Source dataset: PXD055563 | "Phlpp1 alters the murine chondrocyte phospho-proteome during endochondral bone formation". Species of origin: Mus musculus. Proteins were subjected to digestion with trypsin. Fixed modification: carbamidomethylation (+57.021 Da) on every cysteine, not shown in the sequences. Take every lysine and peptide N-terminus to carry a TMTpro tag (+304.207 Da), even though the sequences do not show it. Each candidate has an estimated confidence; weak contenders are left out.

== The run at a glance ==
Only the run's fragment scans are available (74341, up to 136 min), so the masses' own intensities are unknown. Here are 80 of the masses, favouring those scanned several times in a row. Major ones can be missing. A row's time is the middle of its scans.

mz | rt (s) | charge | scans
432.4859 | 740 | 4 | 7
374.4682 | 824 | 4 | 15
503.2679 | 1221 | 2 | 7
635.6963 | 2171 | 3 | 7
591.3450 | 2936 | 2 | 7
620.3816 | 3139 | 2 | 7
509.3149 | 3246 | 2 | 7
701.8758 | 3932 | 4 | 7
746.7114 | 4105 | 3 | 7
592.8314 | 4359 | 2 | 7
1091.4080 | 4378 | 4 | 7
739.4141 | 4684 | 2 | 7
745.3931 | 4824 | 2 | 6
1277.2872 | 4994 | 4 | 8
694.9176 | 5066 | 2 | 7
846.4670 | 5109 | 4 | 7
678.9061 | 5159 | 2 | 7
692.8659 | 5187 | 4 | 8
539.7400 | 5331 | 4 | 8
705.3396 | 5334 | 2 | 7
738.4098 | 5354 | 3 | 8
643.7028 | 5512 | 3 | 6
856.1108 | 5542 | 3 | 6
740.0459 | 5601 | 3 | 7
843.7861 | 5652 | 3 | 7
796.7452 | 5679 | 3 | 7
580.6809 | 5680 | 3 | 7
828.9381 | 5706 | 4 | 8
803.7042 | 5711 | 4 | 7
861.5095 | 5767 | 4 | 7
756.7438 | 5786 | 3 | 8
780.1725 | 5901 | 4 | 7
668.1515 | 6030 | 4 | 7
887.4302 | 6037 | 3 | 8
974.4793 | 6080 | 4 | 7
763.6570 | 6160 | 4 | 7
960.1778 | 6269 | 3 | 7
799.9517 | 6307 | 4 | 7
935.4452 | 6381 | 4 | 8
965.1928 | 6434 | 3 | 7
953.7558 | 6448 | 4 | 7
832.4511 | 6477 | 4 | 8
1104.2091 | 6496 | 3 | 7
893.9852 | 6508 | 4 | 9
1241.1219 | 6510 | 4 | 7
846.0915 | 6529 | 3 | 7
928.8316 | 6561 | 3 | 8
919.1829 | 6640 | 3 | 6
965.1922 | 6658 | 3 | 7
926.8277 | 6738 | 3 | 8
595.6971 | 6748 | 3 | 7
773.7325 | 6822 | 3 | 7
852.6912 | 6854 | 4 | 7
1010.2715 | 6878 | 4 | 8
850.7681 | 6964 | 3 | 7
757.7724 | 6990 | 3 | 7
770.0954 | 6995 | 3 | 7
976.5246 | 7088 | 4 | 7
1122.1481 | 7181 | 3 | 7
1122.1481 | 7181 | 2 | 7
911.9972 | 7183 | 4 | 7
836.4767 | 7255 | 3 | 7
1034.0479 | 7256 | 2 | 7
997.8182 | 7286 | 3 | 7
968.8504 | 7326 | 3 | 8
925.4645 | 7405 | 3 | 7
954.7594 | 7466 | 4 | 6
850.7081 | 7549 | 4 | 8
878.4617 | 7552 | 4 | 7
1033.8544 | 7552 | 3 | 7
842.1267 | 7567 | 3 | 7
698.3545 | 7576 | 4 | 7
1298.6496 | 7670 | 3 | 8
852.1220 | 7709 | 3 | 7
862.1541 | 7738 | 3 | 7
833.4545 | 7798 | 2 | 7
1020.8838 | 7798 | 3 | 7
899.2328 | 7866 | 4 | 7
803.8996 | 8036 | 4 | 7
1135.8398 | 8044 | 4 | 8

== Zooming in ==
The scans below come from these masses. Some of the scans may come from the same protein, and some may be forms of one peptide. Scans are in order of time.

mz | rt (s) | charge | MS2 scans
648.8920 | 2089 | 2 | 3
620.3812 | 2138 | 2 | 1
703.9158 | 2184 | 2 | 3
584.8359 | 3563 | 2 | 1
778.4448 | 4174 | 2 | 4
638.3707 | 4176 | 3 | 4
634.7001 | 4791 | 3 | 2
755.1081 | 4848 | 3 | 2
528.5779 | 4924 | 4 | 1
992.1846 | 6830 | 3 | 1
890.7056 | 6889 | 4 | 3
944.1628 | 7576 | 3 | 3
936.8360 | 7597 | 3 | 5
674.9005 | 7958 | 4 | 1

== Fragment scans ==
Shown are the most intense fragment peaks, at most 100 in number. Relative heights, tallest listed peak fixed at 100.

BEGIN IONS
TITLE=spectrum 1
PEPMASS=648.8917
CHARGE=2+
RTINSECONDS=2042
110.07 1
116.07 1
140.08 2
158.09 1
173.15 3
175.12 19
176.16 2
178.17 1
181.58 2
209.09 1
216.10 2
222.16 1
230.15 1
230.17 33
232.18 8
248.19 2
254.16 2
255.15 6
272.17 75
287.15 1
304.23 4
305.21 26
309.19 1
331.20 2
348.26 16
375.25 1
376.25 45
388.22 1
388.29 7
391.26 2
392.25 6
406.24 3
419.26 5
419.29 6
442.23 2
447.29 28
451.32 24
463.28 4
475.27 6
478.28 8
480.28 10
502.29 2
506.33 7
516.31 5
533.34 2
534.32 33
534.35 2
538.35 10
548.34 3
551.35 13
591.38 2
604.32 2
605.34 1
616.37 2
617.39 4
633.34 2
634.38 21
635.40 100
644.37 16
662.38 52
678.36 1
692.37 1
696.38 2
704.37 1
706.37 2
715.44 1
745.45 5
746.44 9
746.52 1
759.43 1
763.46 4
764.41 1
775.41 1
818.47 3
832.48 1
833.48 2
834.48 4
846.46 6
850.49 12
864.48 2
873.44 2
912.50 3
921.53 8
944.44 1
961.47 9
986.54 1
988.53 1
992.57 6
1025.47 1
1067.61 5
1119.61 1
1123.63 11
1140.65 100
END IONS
Annotated peaks:
y1 +K: 451.32
y2 +S: 538.35
y3 +P: 635.40
y4 +Q: 763.46
y5 +S: 850.49
y6 +A: 921.53
b1 +A: 376.25
b2 +A: 447.29
b3 +S: 534.32
b4 +Q: 662.38
b5 +P: 759.43
b6 +S: 846.46
y3-H2O: 617.39
y4-H2O: 745.45
y4-NH3: 746.44
y5-H2O: 832.48
b3-H2O: 516.31
b4-H2O: 644.37
a1: 348.26
a2: 419.29
a3: 506.33
a4: 634.38
a6: 818.47
int. SQ: 216.10
tag ion: 305.21
Putative IDs:
* AASQPSK	confident

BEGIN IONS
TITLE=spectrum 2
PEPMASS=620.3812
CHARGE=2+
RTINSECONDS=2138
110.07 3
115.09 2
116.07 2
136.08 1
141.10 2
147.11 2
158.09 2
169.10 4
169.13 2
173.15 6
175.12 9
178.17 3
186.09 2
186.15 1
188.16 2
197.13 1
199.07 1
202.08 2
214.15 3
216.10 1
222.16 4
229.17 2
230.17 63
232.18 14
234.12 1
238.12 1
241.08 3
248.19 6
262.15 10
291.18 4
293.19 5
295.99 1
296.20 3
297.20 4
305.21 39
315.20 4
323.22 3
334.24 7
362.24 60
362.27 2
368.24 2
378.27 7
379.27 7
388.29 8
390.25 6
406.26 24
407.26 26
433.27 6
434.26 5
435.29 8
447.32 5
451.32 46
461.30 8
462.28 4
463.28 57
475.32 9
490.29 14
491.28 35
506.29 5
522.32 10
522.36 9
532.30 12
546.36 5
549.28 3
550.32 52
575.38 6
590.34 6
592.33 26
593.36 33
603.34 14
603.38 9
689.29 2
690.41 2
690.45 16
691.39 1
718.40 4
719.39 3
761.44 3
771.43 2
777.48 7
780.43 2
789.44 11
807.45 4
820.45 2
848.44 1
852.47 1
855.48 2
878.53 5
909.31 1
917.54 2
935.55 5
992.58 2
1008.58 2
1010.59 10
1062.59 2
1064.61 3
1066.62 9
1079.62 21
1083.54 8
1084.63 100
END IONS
Annotated peaks:
y1 +K: 451.32
y2 +A: 522.36
y4 +AP: 690.45
y5 +S: 777.48
y6 +T: 878.53
b1 +G: 362.24
b2 +T: 463.28
b3 +S: 550.32
b5 +AP: 718.40
b6 +A: 789.44
b3-H2O: 532.30
b4-H2O: 603.34
b6-H2O: 771.43
a1: 334.24
a2: 435.29
a3: 522.32
a5: 690.41
a6: 761.44
tag ion: 305.21
Putative IDs:
* GTSAPAK	probable

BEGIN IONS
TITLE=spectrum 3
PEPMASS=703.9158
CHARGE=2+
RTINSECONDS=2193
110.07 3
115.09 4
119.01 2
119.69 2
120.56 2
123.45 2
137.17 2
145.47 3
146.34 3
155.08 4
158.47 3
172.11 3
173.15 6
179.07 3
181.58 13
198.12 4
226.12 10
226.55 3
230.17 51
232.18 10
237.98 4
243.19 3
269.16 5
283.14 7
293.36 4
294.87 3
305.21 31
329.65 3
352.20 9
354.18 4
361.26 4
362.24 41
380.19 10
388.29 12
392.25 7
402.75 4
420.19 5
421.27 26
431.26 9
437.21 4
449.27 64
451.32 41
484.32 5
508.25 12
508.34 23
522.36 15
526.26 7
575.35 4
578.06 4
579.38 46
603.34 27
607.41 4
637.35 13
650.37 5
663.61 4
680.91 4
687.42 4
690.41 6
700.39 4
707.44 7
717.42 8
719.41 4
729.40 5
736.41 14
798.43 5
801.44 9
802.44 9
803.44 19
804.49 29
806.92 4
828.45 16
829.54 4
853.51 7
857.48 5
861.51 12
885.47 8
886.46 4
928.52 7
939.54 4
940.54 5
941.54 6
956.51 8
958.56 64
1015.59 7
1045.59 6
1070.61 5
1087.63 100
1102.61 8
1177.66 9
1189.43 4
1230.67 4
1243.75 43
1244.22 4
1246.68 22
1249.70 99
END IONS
Annotated peaks:
y1 +K: 451.32
y2 +A: 522.36
y3 +G: 579.38
y4 +Q: 707.44
y5 +P: 804.49
y5^2: 402.75
y6 +G: 861.51
y6^2: 431.26
y7 +P: 958.56
y8 +S: 1045.59
b1 +G: 362.24
b2 +S: 449.27
b4 +PG: 603.34
b5 +P: 700.39
b6 +Q: 828.45
b7 +G: 885.47
b8 +A: 956.51
y4-NH3: 690.41
y7-NH3: 941.54
a2: 421.27
a4: 575.35
a7: 857.48
a8: 928.52
int. GPQ: 283.14
int. PQGA: 354.18
int. PGPQ: 380.19
int. PGPQG: 437.21
int. PGPQGA: 508.25
tag ion: 305.21
Putative IDs:
* GSPGPQGAK	confident

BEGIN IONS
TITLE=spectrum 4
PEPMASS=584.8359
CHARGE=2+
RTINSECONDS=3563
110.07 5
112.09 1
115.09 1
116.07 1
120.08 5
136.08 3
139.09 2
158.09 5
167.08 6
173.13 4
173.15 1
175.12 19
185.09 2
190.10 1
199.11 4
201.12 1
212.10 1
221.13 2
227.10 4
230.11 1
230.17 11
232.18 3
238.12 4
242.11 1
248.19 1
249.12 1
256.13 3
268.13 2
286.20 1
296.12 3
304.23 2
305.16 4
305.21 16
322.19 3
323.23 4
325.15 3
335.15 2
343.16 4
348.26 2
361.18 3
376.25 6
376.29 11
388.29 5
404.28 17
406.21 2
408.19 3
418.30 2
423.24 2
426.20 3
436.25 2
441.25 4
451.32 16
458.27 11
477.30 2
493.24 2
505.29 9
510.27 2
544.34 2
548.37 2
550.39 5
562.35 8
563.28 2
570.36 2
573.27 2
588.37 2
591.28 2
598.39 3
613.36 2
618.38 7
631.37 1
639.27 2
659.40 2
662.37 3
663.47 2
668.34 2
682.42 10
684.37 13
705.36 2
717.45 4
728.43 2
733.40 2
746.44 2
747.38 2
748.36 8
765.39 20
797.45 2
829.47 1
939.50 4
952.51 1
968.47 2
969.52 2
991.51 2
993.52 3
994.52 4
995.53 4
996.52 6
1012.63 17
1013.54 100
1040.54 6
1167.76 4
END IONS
Annotated peaks:
y1 +R: 175.12
y2 +F: 322.19
y3 +T: 423.24
y4 +S: 510.27
y6 +SA: 668.34
y7 +P: 765.39
b1 +V: 404.28
b3 +PS: 588.37
b4 +A: 659.40
b5 +S: 746.44
y1-NH3: 158.09
y2-NH3: 305.16
y3-NH3: 406.21
y4-NH3: 493.24
y7-H2O: 747.38
y7-NH3: 748.36
b3-H2O: 570.36
b5-H2O: 728.43
b6-H2O: 829.47
a1: 376.29
int. PSA-H2O: 238.12
int. PSA: 256.13
int. PSAS: 343.16
int. PSASTF: 591.28
Imm-R-NH3: 112.09
Imm-F: 120.08
tag ion: 305.21
Putative IDs:
* VPSASTFR	confident

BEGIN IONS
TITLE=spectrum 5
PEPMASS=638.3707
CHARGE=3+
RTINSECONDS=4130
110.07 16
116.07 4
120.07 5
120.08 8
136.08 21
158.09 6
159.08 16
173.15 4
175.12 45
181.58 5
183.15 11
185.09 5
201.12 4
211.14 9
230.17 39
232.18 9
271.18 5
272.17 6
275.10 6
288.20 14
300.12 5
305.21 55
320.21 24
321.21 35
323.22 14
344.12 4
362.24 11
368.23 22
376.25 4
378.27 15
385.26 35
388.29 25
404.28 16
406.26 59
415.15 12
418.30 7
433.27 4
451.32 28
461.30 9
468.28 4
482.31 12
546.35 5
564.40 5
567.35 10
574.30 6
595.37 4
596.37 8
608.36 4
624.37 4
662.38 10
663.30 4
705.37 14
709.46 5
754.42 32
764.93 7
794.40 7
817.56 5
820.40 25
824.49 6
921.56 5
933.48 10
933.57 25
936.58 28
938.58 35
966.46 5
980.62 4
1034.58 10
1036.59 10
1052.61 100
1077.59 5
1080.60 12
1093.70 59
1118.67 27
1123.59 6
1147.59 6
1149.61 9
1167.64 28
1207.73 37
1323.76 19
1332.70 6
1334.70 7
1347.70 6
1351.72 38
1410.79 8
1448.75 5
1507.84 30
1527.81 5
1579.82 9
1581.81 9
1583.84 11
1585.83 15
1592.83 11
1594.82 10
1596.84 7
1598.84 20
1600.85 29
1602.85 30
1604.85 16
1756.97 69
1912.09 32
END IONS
Annotated peaks:
y1 +R: 175.12
y2 +L: 288.20
y3 +P: 385.26
y4 +K: 817.56
y5 +Y: 980.62
y6 +L: 1093.70
y8 +N[Deamidated]D: 1323.76
y8^2: 662.38
y9 +S: 1410.79
y10 +P: 1507.84
y10^2: 754.42
b1 +T: 406.26
b4 +PSN[Deamidated]: 705.37
b5 +D: 820.40
b6 +L: 933.48
b8^2 +YK: 764.93
y1-NH3: 158.09
y2-NH3: 271.18
y3-NH3: 368.23
a1: 378.27
int. PSN[Deamidated]: 300.12
int. PSN[Deamidated]D: 415.15
int. LYK: 709.46
Imm-Y: 136.08
tag ion: 305.21
Putative IDs:
* TPSN[Deamidated]DLYKPLR	confident

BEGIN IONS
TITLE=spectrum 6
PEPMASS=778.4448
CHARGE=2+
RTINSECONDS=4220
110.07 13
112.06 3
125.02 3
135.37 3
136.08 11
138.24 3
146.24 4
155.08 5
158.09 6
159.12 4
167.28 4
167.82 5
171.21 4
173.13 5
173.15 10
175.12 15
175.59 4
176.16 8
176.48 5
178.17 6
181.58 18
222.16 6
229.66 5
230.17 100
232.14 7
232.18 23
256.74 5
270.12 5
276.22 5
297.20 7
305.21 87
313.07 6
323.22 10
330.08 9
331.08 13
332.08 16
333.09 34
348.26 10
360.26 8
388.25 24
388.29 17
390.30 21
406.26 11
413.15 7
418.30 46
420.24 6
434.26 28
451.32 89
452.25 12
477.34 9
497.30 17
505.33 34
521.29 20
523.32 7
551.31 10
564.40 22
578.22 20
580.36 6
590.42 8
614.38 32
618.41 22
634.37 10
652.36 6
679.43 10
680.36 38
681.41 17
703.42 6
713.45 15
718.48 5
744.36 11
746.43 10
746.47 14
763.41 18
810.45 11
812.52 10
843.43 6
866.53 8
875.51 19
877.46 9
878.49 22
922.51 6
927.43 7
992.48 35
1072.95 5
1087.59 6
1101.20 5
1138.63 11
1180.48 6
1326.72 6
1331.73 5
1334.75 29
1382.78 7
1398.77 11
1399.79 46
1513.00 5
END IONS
Annotated peaks:
y1 +K: 451.32
y2 +L: 564.40
y3 +D: 679.43
y5 +EN: 922.51
b1 +E: 434.26
b2 +S: 521.29
b3 +L: 634.37
b4 +E: 763.41
b5 +N: 877.46
b6 +D: 992.48
a1: 406.26
tag ion: 305.21
Putative IDs:
* ESLENDLK	confident
Apparently also in the isolation window: LSLQETEK [z=2] - b2 505.33, y2 580.36, b3 618.41, y3 681.41, b4 746.47, y4 810.45, b5 875.51, y7 1138.63

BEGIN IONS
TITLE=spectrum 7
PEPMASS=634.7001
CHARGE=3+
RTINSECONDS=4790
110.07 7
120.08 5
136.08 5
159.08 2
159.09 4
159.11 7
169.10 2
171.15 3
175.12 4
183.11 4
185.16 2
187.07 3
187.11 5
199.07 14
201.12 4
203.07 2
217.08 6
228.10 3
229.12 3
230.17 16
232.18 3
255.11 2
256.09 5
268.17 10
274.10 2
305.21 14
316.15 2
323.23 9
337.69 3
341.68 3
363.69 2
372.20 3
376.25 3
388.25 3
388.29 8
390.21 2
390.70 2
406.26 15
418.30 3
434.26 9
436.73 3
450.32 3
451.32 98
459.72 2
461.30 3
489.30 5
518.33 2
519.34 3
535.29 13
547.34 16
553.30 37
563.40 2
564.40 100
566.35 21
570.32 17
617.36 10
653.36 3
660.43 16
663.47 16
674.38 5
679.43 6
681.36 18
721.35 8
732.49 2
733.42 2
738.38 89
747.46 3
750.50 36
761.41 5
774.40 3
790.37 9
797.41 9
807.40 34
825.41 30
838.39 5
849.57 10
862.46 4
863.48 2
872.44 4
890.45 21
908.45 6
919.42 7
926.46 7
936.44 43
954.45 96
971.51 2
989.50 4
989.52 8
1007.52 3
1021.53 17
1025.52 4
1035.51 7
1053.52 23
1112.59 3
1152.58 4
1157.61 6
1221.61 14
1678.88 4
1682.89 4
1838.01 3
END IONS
Annotated peaks:
y1 +K: 451.32
y2 +L: 564.40
y3 +V: 663.47
y4 +S: 750.50
y5 +V: 849.57
b1 +T: 406.26
b2 +M[Oxidation]: 553.30
b3 +Q: 681.36
b4 +G: 738.38
b5 +S: 825.41
b6 +E: 954.45
b7 +V: 1053.52
b8 +V: 1152.58
y4-H2O: 732.49
b2-CH4SO: 489.30
b2-H2O: 535.29
b3-CH4SO: 617.36
b4-CH4SO: 674.38
b4-NH3: 721.35
b5-CH4SO: 761.41
b5-H2O: 807.40
b6-CH4SO: 890.45
b6-H2O: 936.44
b7-CH4SO: 989.52
b7-H2O: 1035.51
b9-H2O: 1221.61
a3: 653.36
a5: 797.41
a6: 926.46
a7: 1025.52
int. VS-CO: 159.11
int. VS-H2O: 169.10
int. VS: 187.11
int. SE-H2O: 199.07
int. EV-CO: 201.12
int. SE: 217.08
int. EV: 229.12
int. GSE-H2O: 256.09
int. GSE: 274.10
int. SEV: 316.15
tag ion: 305.21
Putative IDs:
* TM[Oxidation]QGSEVVSVLK	confident

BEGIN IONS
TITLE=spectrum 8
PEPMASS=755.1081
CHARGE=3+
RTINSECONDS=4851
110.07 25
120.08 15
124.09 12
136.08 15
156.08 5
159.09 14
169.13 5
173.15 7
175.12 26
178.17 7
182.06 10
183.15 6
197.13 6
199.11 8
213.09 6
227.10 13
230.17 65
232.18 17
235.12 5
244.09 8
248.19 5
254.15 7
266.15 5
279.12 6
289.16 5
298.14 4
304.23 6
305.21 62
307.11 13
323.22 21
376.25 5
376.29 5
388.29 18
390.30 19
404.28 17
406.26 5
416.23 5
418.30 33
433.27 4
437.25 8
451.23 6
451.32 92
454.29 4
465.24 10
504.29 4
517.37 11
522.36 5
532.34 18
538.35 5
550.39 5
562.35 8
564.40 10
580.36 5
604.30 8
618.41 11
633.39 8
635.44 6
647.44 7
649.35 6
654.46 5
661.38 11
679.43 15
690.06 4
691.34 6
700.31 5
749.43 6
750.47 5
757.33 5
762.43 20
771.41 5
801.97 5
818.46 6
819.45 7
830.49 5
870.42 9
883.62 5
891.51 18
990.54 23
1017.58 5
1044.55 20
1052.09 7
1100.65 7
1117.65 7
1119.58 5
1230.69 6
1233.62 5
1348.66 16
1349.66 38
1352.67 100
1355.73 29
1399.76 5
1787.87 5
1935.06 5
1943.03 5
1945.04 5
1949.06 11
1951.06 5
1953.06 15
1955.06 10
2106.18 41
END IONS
Annotated peaks:
y1 +K: 451.32
y2 +K: 883.62
y8^2: 801.97
b1 +L: 418.30
b2 +N: 532.34
b3 +E: 661.38
b4 +T: 762.43
b6 +LD: 990.54
b7 +E: 1119.58
b8 +N: 1233.62
a1: 390.30
a3: 633.39
prec-NH3^3: 749.43
Imm-F: 120.08
tag ion: 305.21
Putative IDs:
* LNETLDENFKK	confident

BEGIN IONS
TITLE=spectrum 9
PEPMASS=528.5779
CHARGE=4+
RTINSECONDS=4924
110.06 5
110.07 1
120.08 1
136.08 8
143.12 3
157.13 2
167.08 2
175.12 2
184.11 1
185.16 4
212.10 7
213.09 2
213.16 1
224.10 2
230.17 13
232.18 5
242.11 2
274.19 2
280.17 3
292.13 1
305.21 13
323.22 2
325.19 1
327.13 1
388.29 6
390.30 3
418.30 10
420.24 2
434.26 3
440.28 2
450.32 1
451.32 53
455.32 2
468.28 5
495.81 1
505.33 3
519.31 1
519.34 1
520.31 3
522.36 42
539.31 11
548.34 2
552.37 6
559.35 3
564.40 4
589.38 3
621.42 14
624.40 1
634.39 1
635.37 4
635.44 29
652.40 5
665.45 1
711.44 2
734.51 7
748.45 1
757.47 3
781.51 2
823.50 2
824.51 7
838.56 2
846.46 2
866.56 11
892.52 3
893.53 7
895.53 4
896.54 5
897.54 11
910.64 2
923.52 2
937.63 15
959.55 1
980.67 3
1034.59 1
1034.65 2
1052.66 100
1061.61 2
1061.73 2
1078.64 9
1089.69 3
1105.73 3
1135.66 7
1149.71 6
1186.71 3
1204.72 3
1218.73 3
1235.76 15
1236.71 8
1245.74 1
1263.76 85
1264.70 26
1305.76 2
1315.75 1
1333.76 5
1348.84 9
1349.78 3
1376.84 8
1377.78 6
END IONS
Annotated peaks:
y1 +K: 451.32
y2 +I: 564.40
y3 +G: 621.42
y4 +L: 734.51
y9: 1245.74
b1 +E: 434.26
b2 +K: 866.56
b4 +PD: 1078.64
b5 +G: 1135.66
b6 +E: 1264.70
b7 +L: 1377.78
b4-NH3: 1061.61
a2: 838.56
a6: 1236.71
a7: 1349.78
tag ion: 305.21
Putative IDs:
* EKPDGELLGIK	confident
Apparently also in the isolation window: LSKDPNIVIAK [z=4] - b2 505.33, y2 522.36, y3 635.44, b3 937.63, b4 1052.66, b5 1149.71, b6 1263.76, b7 1376.84

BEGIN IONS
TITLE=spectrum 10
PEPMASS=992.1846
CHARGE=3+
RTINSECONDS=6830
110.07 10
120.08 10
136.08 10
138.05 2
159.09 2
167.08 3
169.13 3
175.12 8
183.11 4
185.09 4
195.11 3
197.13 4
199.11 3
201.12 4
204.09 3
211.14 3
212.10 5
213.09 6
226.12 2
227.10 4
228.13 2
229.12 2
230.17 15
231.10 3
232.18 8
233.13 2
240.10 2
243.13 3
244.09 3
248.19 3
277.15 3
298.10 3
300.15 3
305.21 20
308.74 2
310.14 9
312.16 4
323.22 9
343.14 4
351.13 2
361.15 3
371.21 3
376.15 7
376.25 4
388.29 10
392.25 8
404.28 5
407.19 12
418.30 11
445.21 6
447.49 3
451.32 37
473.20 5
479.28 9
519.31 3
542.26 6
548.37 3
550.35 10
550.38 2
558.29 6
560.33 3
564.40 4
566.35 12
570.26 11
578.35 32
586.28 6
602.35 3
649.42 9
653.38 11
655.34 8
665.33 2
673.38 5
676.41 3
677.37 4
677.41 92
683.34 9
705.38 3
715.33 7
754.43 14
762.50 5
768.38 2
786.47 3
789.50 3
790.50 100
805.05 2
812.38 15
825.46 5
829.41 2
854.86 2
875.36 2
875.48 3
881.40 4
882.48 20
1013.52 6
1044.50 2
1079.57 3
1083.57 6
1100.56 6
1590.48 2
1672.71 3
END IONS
Annotated peaks:
y1 +K: 451.32
y2 +D: 566.35
y3 +S: 653.38
y4 +T: 754.43
y5 +A: 825.46
y6 +G: 882.48
y7 +M: 1013.52
y8 +S: 1100.56
y16^2: 1044.50
b1 +S: 392.25
b2 +S: 479.28
b3 +V: 578.35
b4 +V: 677.41
b5 +I: 790.50
b3-H2O: 560.33
a3: 550.35
a4: 649.42
a5: 762.50
int. LS-H2O: 183.11
int. PD-CO: 185.09
int. PP: 195.11
int. LS: 201.12
int. IP: 211.14
int. PD: 213.09
int. LE: 243.13
int. YL: 277.15
int. PPD: 310.14
int. CLS-H2O: 343.14
int. CLS: 361.15
int. PDY: 376.15
int. PPPD: 407.19
int. PPDY: 473.20
int. PPPDY: 570.26
int. PPDYL: 586.28
int. PPPDYL: 683.34
int. PPDYLE: 715.33
Imm-Y: 136.08
tag ion: 305.21
Putative IDs:
* SSVVIPPPDYLECLSMGATSDK	confident

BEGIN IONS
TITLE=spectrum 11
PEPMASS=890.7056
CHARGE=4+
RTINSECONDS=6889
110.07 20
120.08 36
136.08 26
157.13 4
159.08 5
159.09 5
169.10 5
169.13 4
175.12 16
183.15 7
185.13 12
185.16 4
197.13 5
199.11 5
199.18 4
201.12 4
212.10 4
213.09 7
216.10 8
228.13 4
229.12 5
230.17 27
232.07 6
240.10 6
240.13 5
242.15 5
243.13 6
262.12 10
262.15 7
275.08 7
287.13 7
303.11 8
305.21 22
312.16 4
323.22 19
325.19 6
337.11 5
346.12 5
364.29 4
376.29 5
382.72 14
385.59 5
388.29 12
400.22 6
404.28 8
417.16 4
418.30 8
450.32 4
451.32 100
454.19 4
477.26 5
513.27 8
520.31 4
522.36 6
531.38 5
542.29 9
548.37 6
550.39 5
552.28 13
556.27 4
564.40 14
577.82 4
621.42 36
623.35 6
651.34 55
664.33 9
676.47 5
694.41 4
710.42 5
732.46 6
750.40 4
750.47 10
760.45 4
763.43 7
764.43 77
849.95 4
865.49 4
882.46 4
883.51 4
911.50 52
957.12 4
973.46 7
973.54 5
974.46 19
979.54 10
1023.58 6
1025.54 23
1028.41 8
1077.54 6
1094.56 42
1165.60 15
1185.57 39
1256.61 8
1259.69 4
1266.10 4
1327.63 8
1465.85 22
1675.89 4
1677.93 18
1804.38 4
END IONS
Annotated peaks:
y1 +K: 451.32
y2 +L: 564.40
y3 +G: 621.42
y4 +E: 750.47
y5 +D: 865.49
y6 +N: 979.54
y7 +D: 1094.56
b2 +SC: 552.28
b3 +V: 651.34
b4 +L: 764.43
b5 +F: 911.50
b6 +N: 1025.54
b7 +C: 1185.57
b8 +A: 1256.61
b9 +A: 1327.63
y4-H2O: 732.46
y7-NH3: 1077.54
a3: 623.35
int. AL-CO: 157.13
int. AS: 159.08
int. AL: 185.13
int. LD-CO: 201.12
int. SQ: 216.10
int. NL: 228.13
int. LD: 229.12
int. CA: 232.07
int. QI: 242.15
int. FN: 262.12
int. NC: 275.08
int. ASQ: 287.13
int. CAA: 303.11
int. NCA: 346.12
int. LASQ: 400.22
int. NCAA: 417.16
Imm-F: 120.08
tag ion: 305.21
Putative IDs:
* SCVLFNCAALASQIAAEQNLDNDEGLK	confident

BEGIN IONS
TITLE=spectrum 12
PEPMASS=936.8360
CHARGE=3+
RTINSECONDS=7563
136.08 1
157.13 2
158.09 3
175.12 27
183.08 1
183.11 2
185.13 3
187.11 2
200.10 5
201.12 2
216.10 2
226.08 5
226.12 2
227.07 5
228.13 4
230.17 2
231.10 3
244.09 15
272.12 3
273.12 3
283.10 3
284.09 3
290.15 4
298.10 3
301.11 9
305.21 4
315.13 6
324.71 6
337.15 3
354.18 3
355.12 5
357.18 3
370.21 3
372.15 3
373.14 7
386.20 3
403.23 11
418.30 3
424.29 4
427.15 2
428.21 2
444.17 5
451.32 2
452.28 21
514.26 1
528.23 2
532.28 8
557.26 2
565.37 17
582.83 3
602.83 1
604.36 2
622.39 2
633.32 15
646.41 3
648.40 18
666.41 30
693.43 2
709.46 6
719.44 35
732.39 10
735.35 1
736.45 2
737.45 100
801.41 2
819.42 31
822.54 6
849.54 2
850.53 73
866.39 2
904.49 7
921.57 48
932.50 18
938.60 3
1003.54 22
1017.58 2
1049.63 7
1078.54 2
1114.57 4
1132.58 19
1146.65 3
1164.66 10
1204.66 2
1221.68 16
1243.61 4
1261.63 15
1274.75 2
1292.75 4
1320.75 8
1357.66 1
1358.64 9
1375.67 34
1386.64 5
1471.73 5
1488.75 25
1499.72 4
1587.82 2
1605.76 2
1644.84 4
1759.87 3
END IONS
Annotated peaks:
y1 +R: 175.12
y2 +D: 290.15
y3 +L: 403.23
y4 +E: 532.28
y5 +T: 633.32
y6 +V: 732.39
y7 +S: 819.42
y8 +L: 932.50
y9 +A: 1003.54
y10 +E: 1132.58
y11 +E: 1261.63
y12 +N: 1375.67
y13 +I: 1488.75
y14 +V: 1587.82
y15 +G: 1644.84
y16 +D: 1759.87
b1 +F: 452.28
b2 +L: 565.37
b3 +T: 666.41
b4 +A: 737.45
b5 +L: 850.53
b6 +A: 921.57
b7 +Q: 1049.63
b8 +D: 1164.66
b9 +G: 1221.68
b10 +V: 1320.75
y1-NH3: 158.09
y2-NH3: 273.12
y3-NH3: 386.20
y4-H2O: 514.26
y7-H2O: 801.41
y10-H2O: 1114.57
y11-H2O: 1243.61
y12-H2O: 1357.66
y12-NH3: 1358.64
y13-NH3: 1471.73
b3-H2O: 648.40
b4-H2O: 719.44
b8-H2O: 1146.65
b9-NH3: 1204.66
a1: 424.29
a4: 709.46
a5: 822.54
a10: 1292.75
int. AL-CO: 157.13
int. LS-H2O: 183.11
int. AL: 185.13
int. SV: 187.11
int. AQ: 200.10
int. LS: 201.12
int. QD-CO: 216.10
int. IN: 228.13
int. TE: 231.10
int. QD: 244.09
int. DGV: 272.12
int. QDG: 301.11
int. AQD: 315.13
int. NEE-H2O: 355.12
int. INE: 357.18
int. AQDG: 372.15
int. NEE: 373.14
int. LAQD: 428.21
int. NEEA: 444.17
tag ion: 305.21
Putative IDs:
* FLTALAQDGVINEEALSVTELDR	confident
Apparently also in the isolation window: LVEEEIVSPSDLDLVMSDGLGMR [z=3] - b3 646.41, y7 735.35, y8 866.39, b5 904.49, b6 1017.58, y10 1078.54, y15 1605.76

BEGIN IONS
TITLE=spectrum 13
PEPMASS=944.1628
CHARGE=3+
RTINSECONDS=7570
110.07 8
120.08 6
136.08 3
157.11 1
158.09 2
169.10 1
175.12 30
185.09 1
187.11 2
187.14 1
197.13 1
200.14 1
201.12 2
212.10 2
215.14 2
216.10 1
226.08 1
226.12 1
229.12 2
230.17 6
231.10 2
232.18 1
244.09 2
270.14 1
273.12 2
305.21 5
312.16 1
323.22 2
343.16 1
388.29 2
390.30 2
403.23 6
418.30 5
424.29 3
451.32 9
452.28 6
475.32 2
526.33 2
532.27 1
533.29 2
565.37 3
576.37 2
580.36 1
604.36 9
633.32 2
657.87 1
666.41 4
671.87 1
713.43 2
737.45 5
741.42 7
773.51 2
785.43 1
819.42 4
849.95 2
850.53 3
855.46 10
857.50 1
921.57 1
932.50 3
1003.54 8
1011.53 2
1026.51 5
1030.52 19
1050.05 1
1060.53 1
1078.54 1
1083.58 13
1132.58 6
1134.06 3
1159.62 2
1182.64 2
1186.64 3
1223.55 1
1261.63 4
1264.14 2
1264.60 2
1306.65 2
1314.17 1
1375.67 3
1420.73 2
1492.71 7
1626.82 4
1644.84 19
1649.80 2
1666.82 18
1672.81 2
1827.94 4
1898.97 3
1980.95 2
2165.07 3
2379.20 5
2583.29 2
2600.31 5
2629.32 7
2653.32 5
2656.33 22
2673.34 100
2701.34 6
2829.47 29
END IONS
Relative to scan 12, this peptide measures about 21.98 Da heavier. Shared peaks include that scan's y5, y7, y8, y9, y10, y11, y12 and y15. Moved by the same mass: scan 12's b8 to 1186.64.
Annotated peaks:
y1 +R: 175.12
y3 +LD: 403.23
y4 +E: 532.27
y5 +T: 633.32
y7 +SV: 819.42
y8 +L: 932.50
y9 +A: 1003.54
y10 +E: 1132.58
y11 +E: 1261.63
y12 +N: 1375.67
y15 +GVI: 1644.84
y18 +AQD[Cation:Na]: 1980.95
y20 +AL: 2165.07
y22 +LT: 2379.20
b1 +F: 452.28
b2 +L: 565.37
b3 +T: 666.41
b4 +A: 737.45
b5 +L: 850.53
b6 +A: 921.57
b8 +QD[Cation:Na]: 1186.64
b14: 1827.94
b15 +A: 1898.97
y1-H2O: 157.11
y1-NH3: 158.09
y2-NH3: 273.12
y15-H2O: 1626.82
a1: 424.29
Imm-F: 120.08
tag ion: 305.21
Putative IDs:
* FLTALAQDGVINEEALSVTELDR and a sodium ion in place of a proton (+21.982 Da), position not fixed by the fragments	probable

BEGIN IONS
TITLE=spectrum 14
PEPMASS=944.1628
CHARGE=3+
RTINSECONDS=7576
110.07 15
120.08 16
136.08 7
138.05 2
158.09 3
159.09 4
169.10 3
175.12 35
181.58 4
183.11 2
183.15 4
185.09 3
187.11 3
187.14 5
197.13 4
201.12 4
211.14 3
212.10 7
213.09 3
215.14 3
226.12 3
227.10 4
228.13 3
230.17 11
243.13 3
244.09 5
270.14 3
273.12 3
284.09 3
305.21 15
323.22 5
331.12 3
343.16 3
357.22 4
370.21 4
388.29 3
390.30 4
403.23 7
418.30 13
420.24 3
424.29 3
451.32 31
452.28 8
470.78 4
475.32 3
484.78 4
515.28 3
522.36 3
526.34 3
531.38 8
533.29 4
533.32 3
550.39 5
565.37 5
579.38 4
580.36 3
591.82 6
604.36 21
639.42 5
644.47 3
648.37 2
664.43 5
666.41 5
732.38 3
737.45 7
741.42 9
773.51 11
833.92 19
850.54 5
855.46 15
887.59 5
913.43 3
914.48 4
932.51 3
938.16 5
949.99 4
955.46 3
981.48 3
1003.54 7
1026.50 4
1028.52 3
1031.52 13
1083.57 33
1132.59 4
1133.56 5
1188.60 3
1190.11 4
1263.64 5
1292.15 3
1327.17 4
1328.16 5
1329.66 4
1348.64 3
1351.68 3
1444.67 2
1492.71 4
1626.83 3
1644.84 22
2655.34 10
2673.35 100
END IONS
The same precursor as scan 13 and at about the same time. A modification may sit on another residue here, which would move the fragments between the two sites. Shared peaks include that scan's b3, b4, b5, y1, y3, y8, y9 and y10.
Annotated peaks:
y1 +R: 175.12
y3 +LD: 403.23
y6 +VTE: 732.38
y8 +LS: 932.51
y9 +A: 1003.54
y10 +E: 1132.59
y15^2: 833.92
y17^2 +QD: 955.46
y21^2: 1133.56
y22^2 +L: 1190.11
b1 +F: 452.28
b2 +L: 565.37
b3 +T: 666.41
b4 +A: 737.45
b5 +L: 850.54
y1-NH3: 158.09
y2-NH3: 273.12
a1: 424.29
prec-H2O^3: 938.16
Imm-F: 120.08
tag ion: 305.21
Putative IDs:
* FLTALAQDGVINEEALSVTELDR, carrying a sodium ion in place of a proton (+21.982 Da) at an undetermined site	probable

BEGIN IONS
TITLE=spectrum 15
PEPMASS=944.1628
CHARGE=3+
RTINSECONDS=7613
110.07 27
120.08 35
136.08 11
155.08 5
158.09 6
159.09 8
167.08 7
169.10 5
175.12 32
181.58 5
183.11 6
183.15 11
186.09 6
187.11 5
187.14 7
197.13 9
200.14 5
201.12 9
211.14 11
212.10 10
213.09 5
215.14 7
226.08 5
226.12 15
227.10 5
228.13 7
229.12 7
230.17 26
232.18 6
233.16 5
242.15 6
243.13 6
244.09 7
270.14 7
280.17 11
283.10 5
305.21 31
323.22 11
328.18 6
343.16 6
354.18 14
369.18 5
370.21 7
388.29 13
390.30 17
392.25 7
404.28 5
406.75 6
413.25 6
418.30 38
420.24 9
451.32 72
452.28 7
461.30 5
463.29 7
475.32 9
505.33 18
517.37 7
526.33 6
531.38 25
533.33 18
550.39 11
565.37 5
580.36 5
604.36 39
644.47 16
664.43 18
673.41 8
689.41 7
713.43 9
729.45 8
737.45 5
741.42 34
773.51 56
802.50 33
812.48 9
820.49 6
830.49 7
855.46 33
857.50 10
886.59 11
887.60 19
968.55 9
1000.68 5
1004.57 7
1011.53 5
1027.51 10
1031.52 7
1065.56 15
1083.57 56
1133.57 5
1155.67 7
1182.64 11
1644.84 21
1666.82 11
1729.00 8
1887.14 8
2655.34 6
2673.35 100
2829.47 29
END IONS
Annotated peaks:
y1 +R: 175.12
b1 +L: 418.30
b2 +L: 531.38
b3 +I: 644.47
y1-NH3: 158.09
a1: 390.30
Imm-H: 110.07
Imm-F: 120.08
tag ion: 305.21
Putative IDs:
* LLIVMEMMEGGELFHRISQHR	unlikely
* FLTALAQDGVINEEALSVTELDR with a sodium ion in place of a proton (+21.982 Da); the site is not settled	unlikely

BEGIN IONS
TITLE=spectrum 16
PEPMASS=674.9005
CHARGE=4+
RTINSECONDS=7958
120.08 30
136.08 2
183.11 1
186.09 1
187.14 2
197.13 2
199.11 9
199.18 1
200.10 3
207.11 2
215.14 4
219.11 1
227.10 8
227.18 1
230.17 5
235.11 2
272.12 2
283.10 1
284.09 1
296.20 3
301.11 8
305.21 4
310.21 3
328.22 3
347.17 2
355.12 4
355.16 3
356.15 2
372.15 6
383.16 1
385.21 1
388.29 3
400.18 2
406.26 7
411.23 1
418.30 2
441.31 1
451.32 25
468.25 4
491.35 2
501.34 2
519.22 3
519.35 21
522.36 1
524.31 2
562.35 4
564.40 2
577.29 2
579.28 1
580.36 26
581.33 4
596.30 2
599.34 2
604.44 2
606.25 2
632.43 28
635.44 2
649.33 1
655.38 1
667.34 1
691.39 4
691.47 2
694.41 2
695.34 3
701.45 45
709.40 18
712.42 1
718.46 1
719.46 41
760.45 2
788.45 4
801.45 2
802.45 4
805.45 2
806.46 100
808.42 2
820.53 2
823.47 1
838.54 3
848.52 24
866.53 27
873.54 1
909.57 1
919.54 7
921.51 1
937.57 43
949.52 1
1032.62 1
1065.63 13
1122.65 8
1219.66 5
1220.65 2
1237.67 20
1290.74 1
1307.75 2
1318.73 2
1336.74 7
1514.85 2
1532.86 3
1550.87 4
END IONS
Annotated peaks:
y1 +K: 451.32
y2 +E: 580.36
y3 +E: 709.40
y4 +P: 806.46
y5 +I: 919.54
y6 +L: 1032.62
b1 +T: 406.26
b2 +L: 519.35
b3 +L: 632.43
b4 +S: 719.46
b5 +F: 866.53
b6 +A: 937.57
b7 +Q: 1065.63
b8 +G: 1122.65
b9 +D: 1237.67
b10 +V: 1336.74
b12 +LT: 1550.87
y2-H2O: 562.35
y3-H2O: 691.39
y4-H2O: 788.45
b2-H2O: 501.34
b4-H2O: 701.45
b5-H2O: 848.52
b9-H2O: 1219.66
b9-NH3: 1220.65
b10-H2O: 1318.73
b12-H2O: 1532.86
a2: 491.35
a3: 604.44
a4: 691.47
a5: 838.54
a6: 909.57
int. QG: 186.09
int. LT-CO: 187.14
int. LT-H2O: 197.13
int. PE-CO: 199.11
int. LL-CO: 199.18
int. AQ: 200.10
int. SF-CO: 207.11
int. LT: 215.14
int. FA: 219.11
int. PE: 227.10
int. LL: 227.18
int. SF: 235.11
int. GDV: 272.12
int. QGD: 301.11
int. LTL-H2O: 310.21
int. LTL: 328.22
int. FAQ: 347.17
int. PEE: 356.15
int. AQGD: 372.15
int. GDVL: 385.21
int. QGDV: 400.18
int. LTLL: 441.31
Imm-F: 120.08
tag ion: 305.21
Putative IDs:
* TLLSFAQGDVLTLLIPEEK at M+1	confident

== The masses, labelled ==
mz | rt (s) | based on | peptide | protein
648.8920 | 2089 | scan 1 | AASQPSK | Tcof1
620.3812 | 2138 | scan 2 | GTSAPAK | Tcof1
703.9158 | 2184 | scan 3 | GSPGPQGAK | Tcof1
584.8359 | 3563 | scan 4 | VPSASTFR | Baiap2l1
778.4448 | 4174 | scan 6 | ESLENDLK | Pdcd6ip
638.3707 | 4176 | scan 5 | TPSN[Deamidated]DLYKPLR | Pdcd6ip
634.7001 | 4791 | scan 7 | TM[Oxidation]QGSEVVSVLK | Pdcd6ip
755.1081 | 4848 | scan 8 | LNETLDENFKK | Baiap2l1
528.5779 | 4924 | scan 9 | EKPDGELLGIK | Tcof1
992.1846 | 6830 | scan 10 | SSVVIPPPDYLECLSMGATSDK | Baiap2l1
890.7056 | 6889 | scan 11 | SCVLFNCAALASQIAAEQNLDNDEGLK | Pdcd6ip
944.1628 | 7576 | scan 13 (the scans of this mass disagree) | FLTALAQDGVINEEALSVTELDR plus a sodium ion in place of a proton (+21.982 Da), site not determined | Pdcd6ip
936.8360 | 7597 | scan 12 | FLTALAQDGVINEEALSVTELDR | Pdcd6ip
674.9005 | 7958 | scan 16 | TLLSFAQGDVLTLLIPEEK at M+1 | Baiap2l1

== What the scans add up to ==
- Scans 1, 2, 3 and 9: 4 peptides of Treacle protein (Tcof1, O08784). These scans cover residues 378-384, 916-922 and 1241-1260 of its 1320 residues.
- Scans 4, 8, 10 and 16: 4 peptides of BAR/IMD domain-containing adapter protein 2-like 1 (Baiap2l1, Q9DBJ3). These scans cover residues 85-95, 358-376, 429-450 and 457-464 of its 514 residues.
- Scans 5, 6, 7, 11, 12, 13 and 14: 5 peptides of Programmed cell death 6-interacting protein (Pdcd6ip, Q9WU78). These scans cover residues 121-147, 479-489, 542-553, 567-574 and 584-606 of its 869 residues.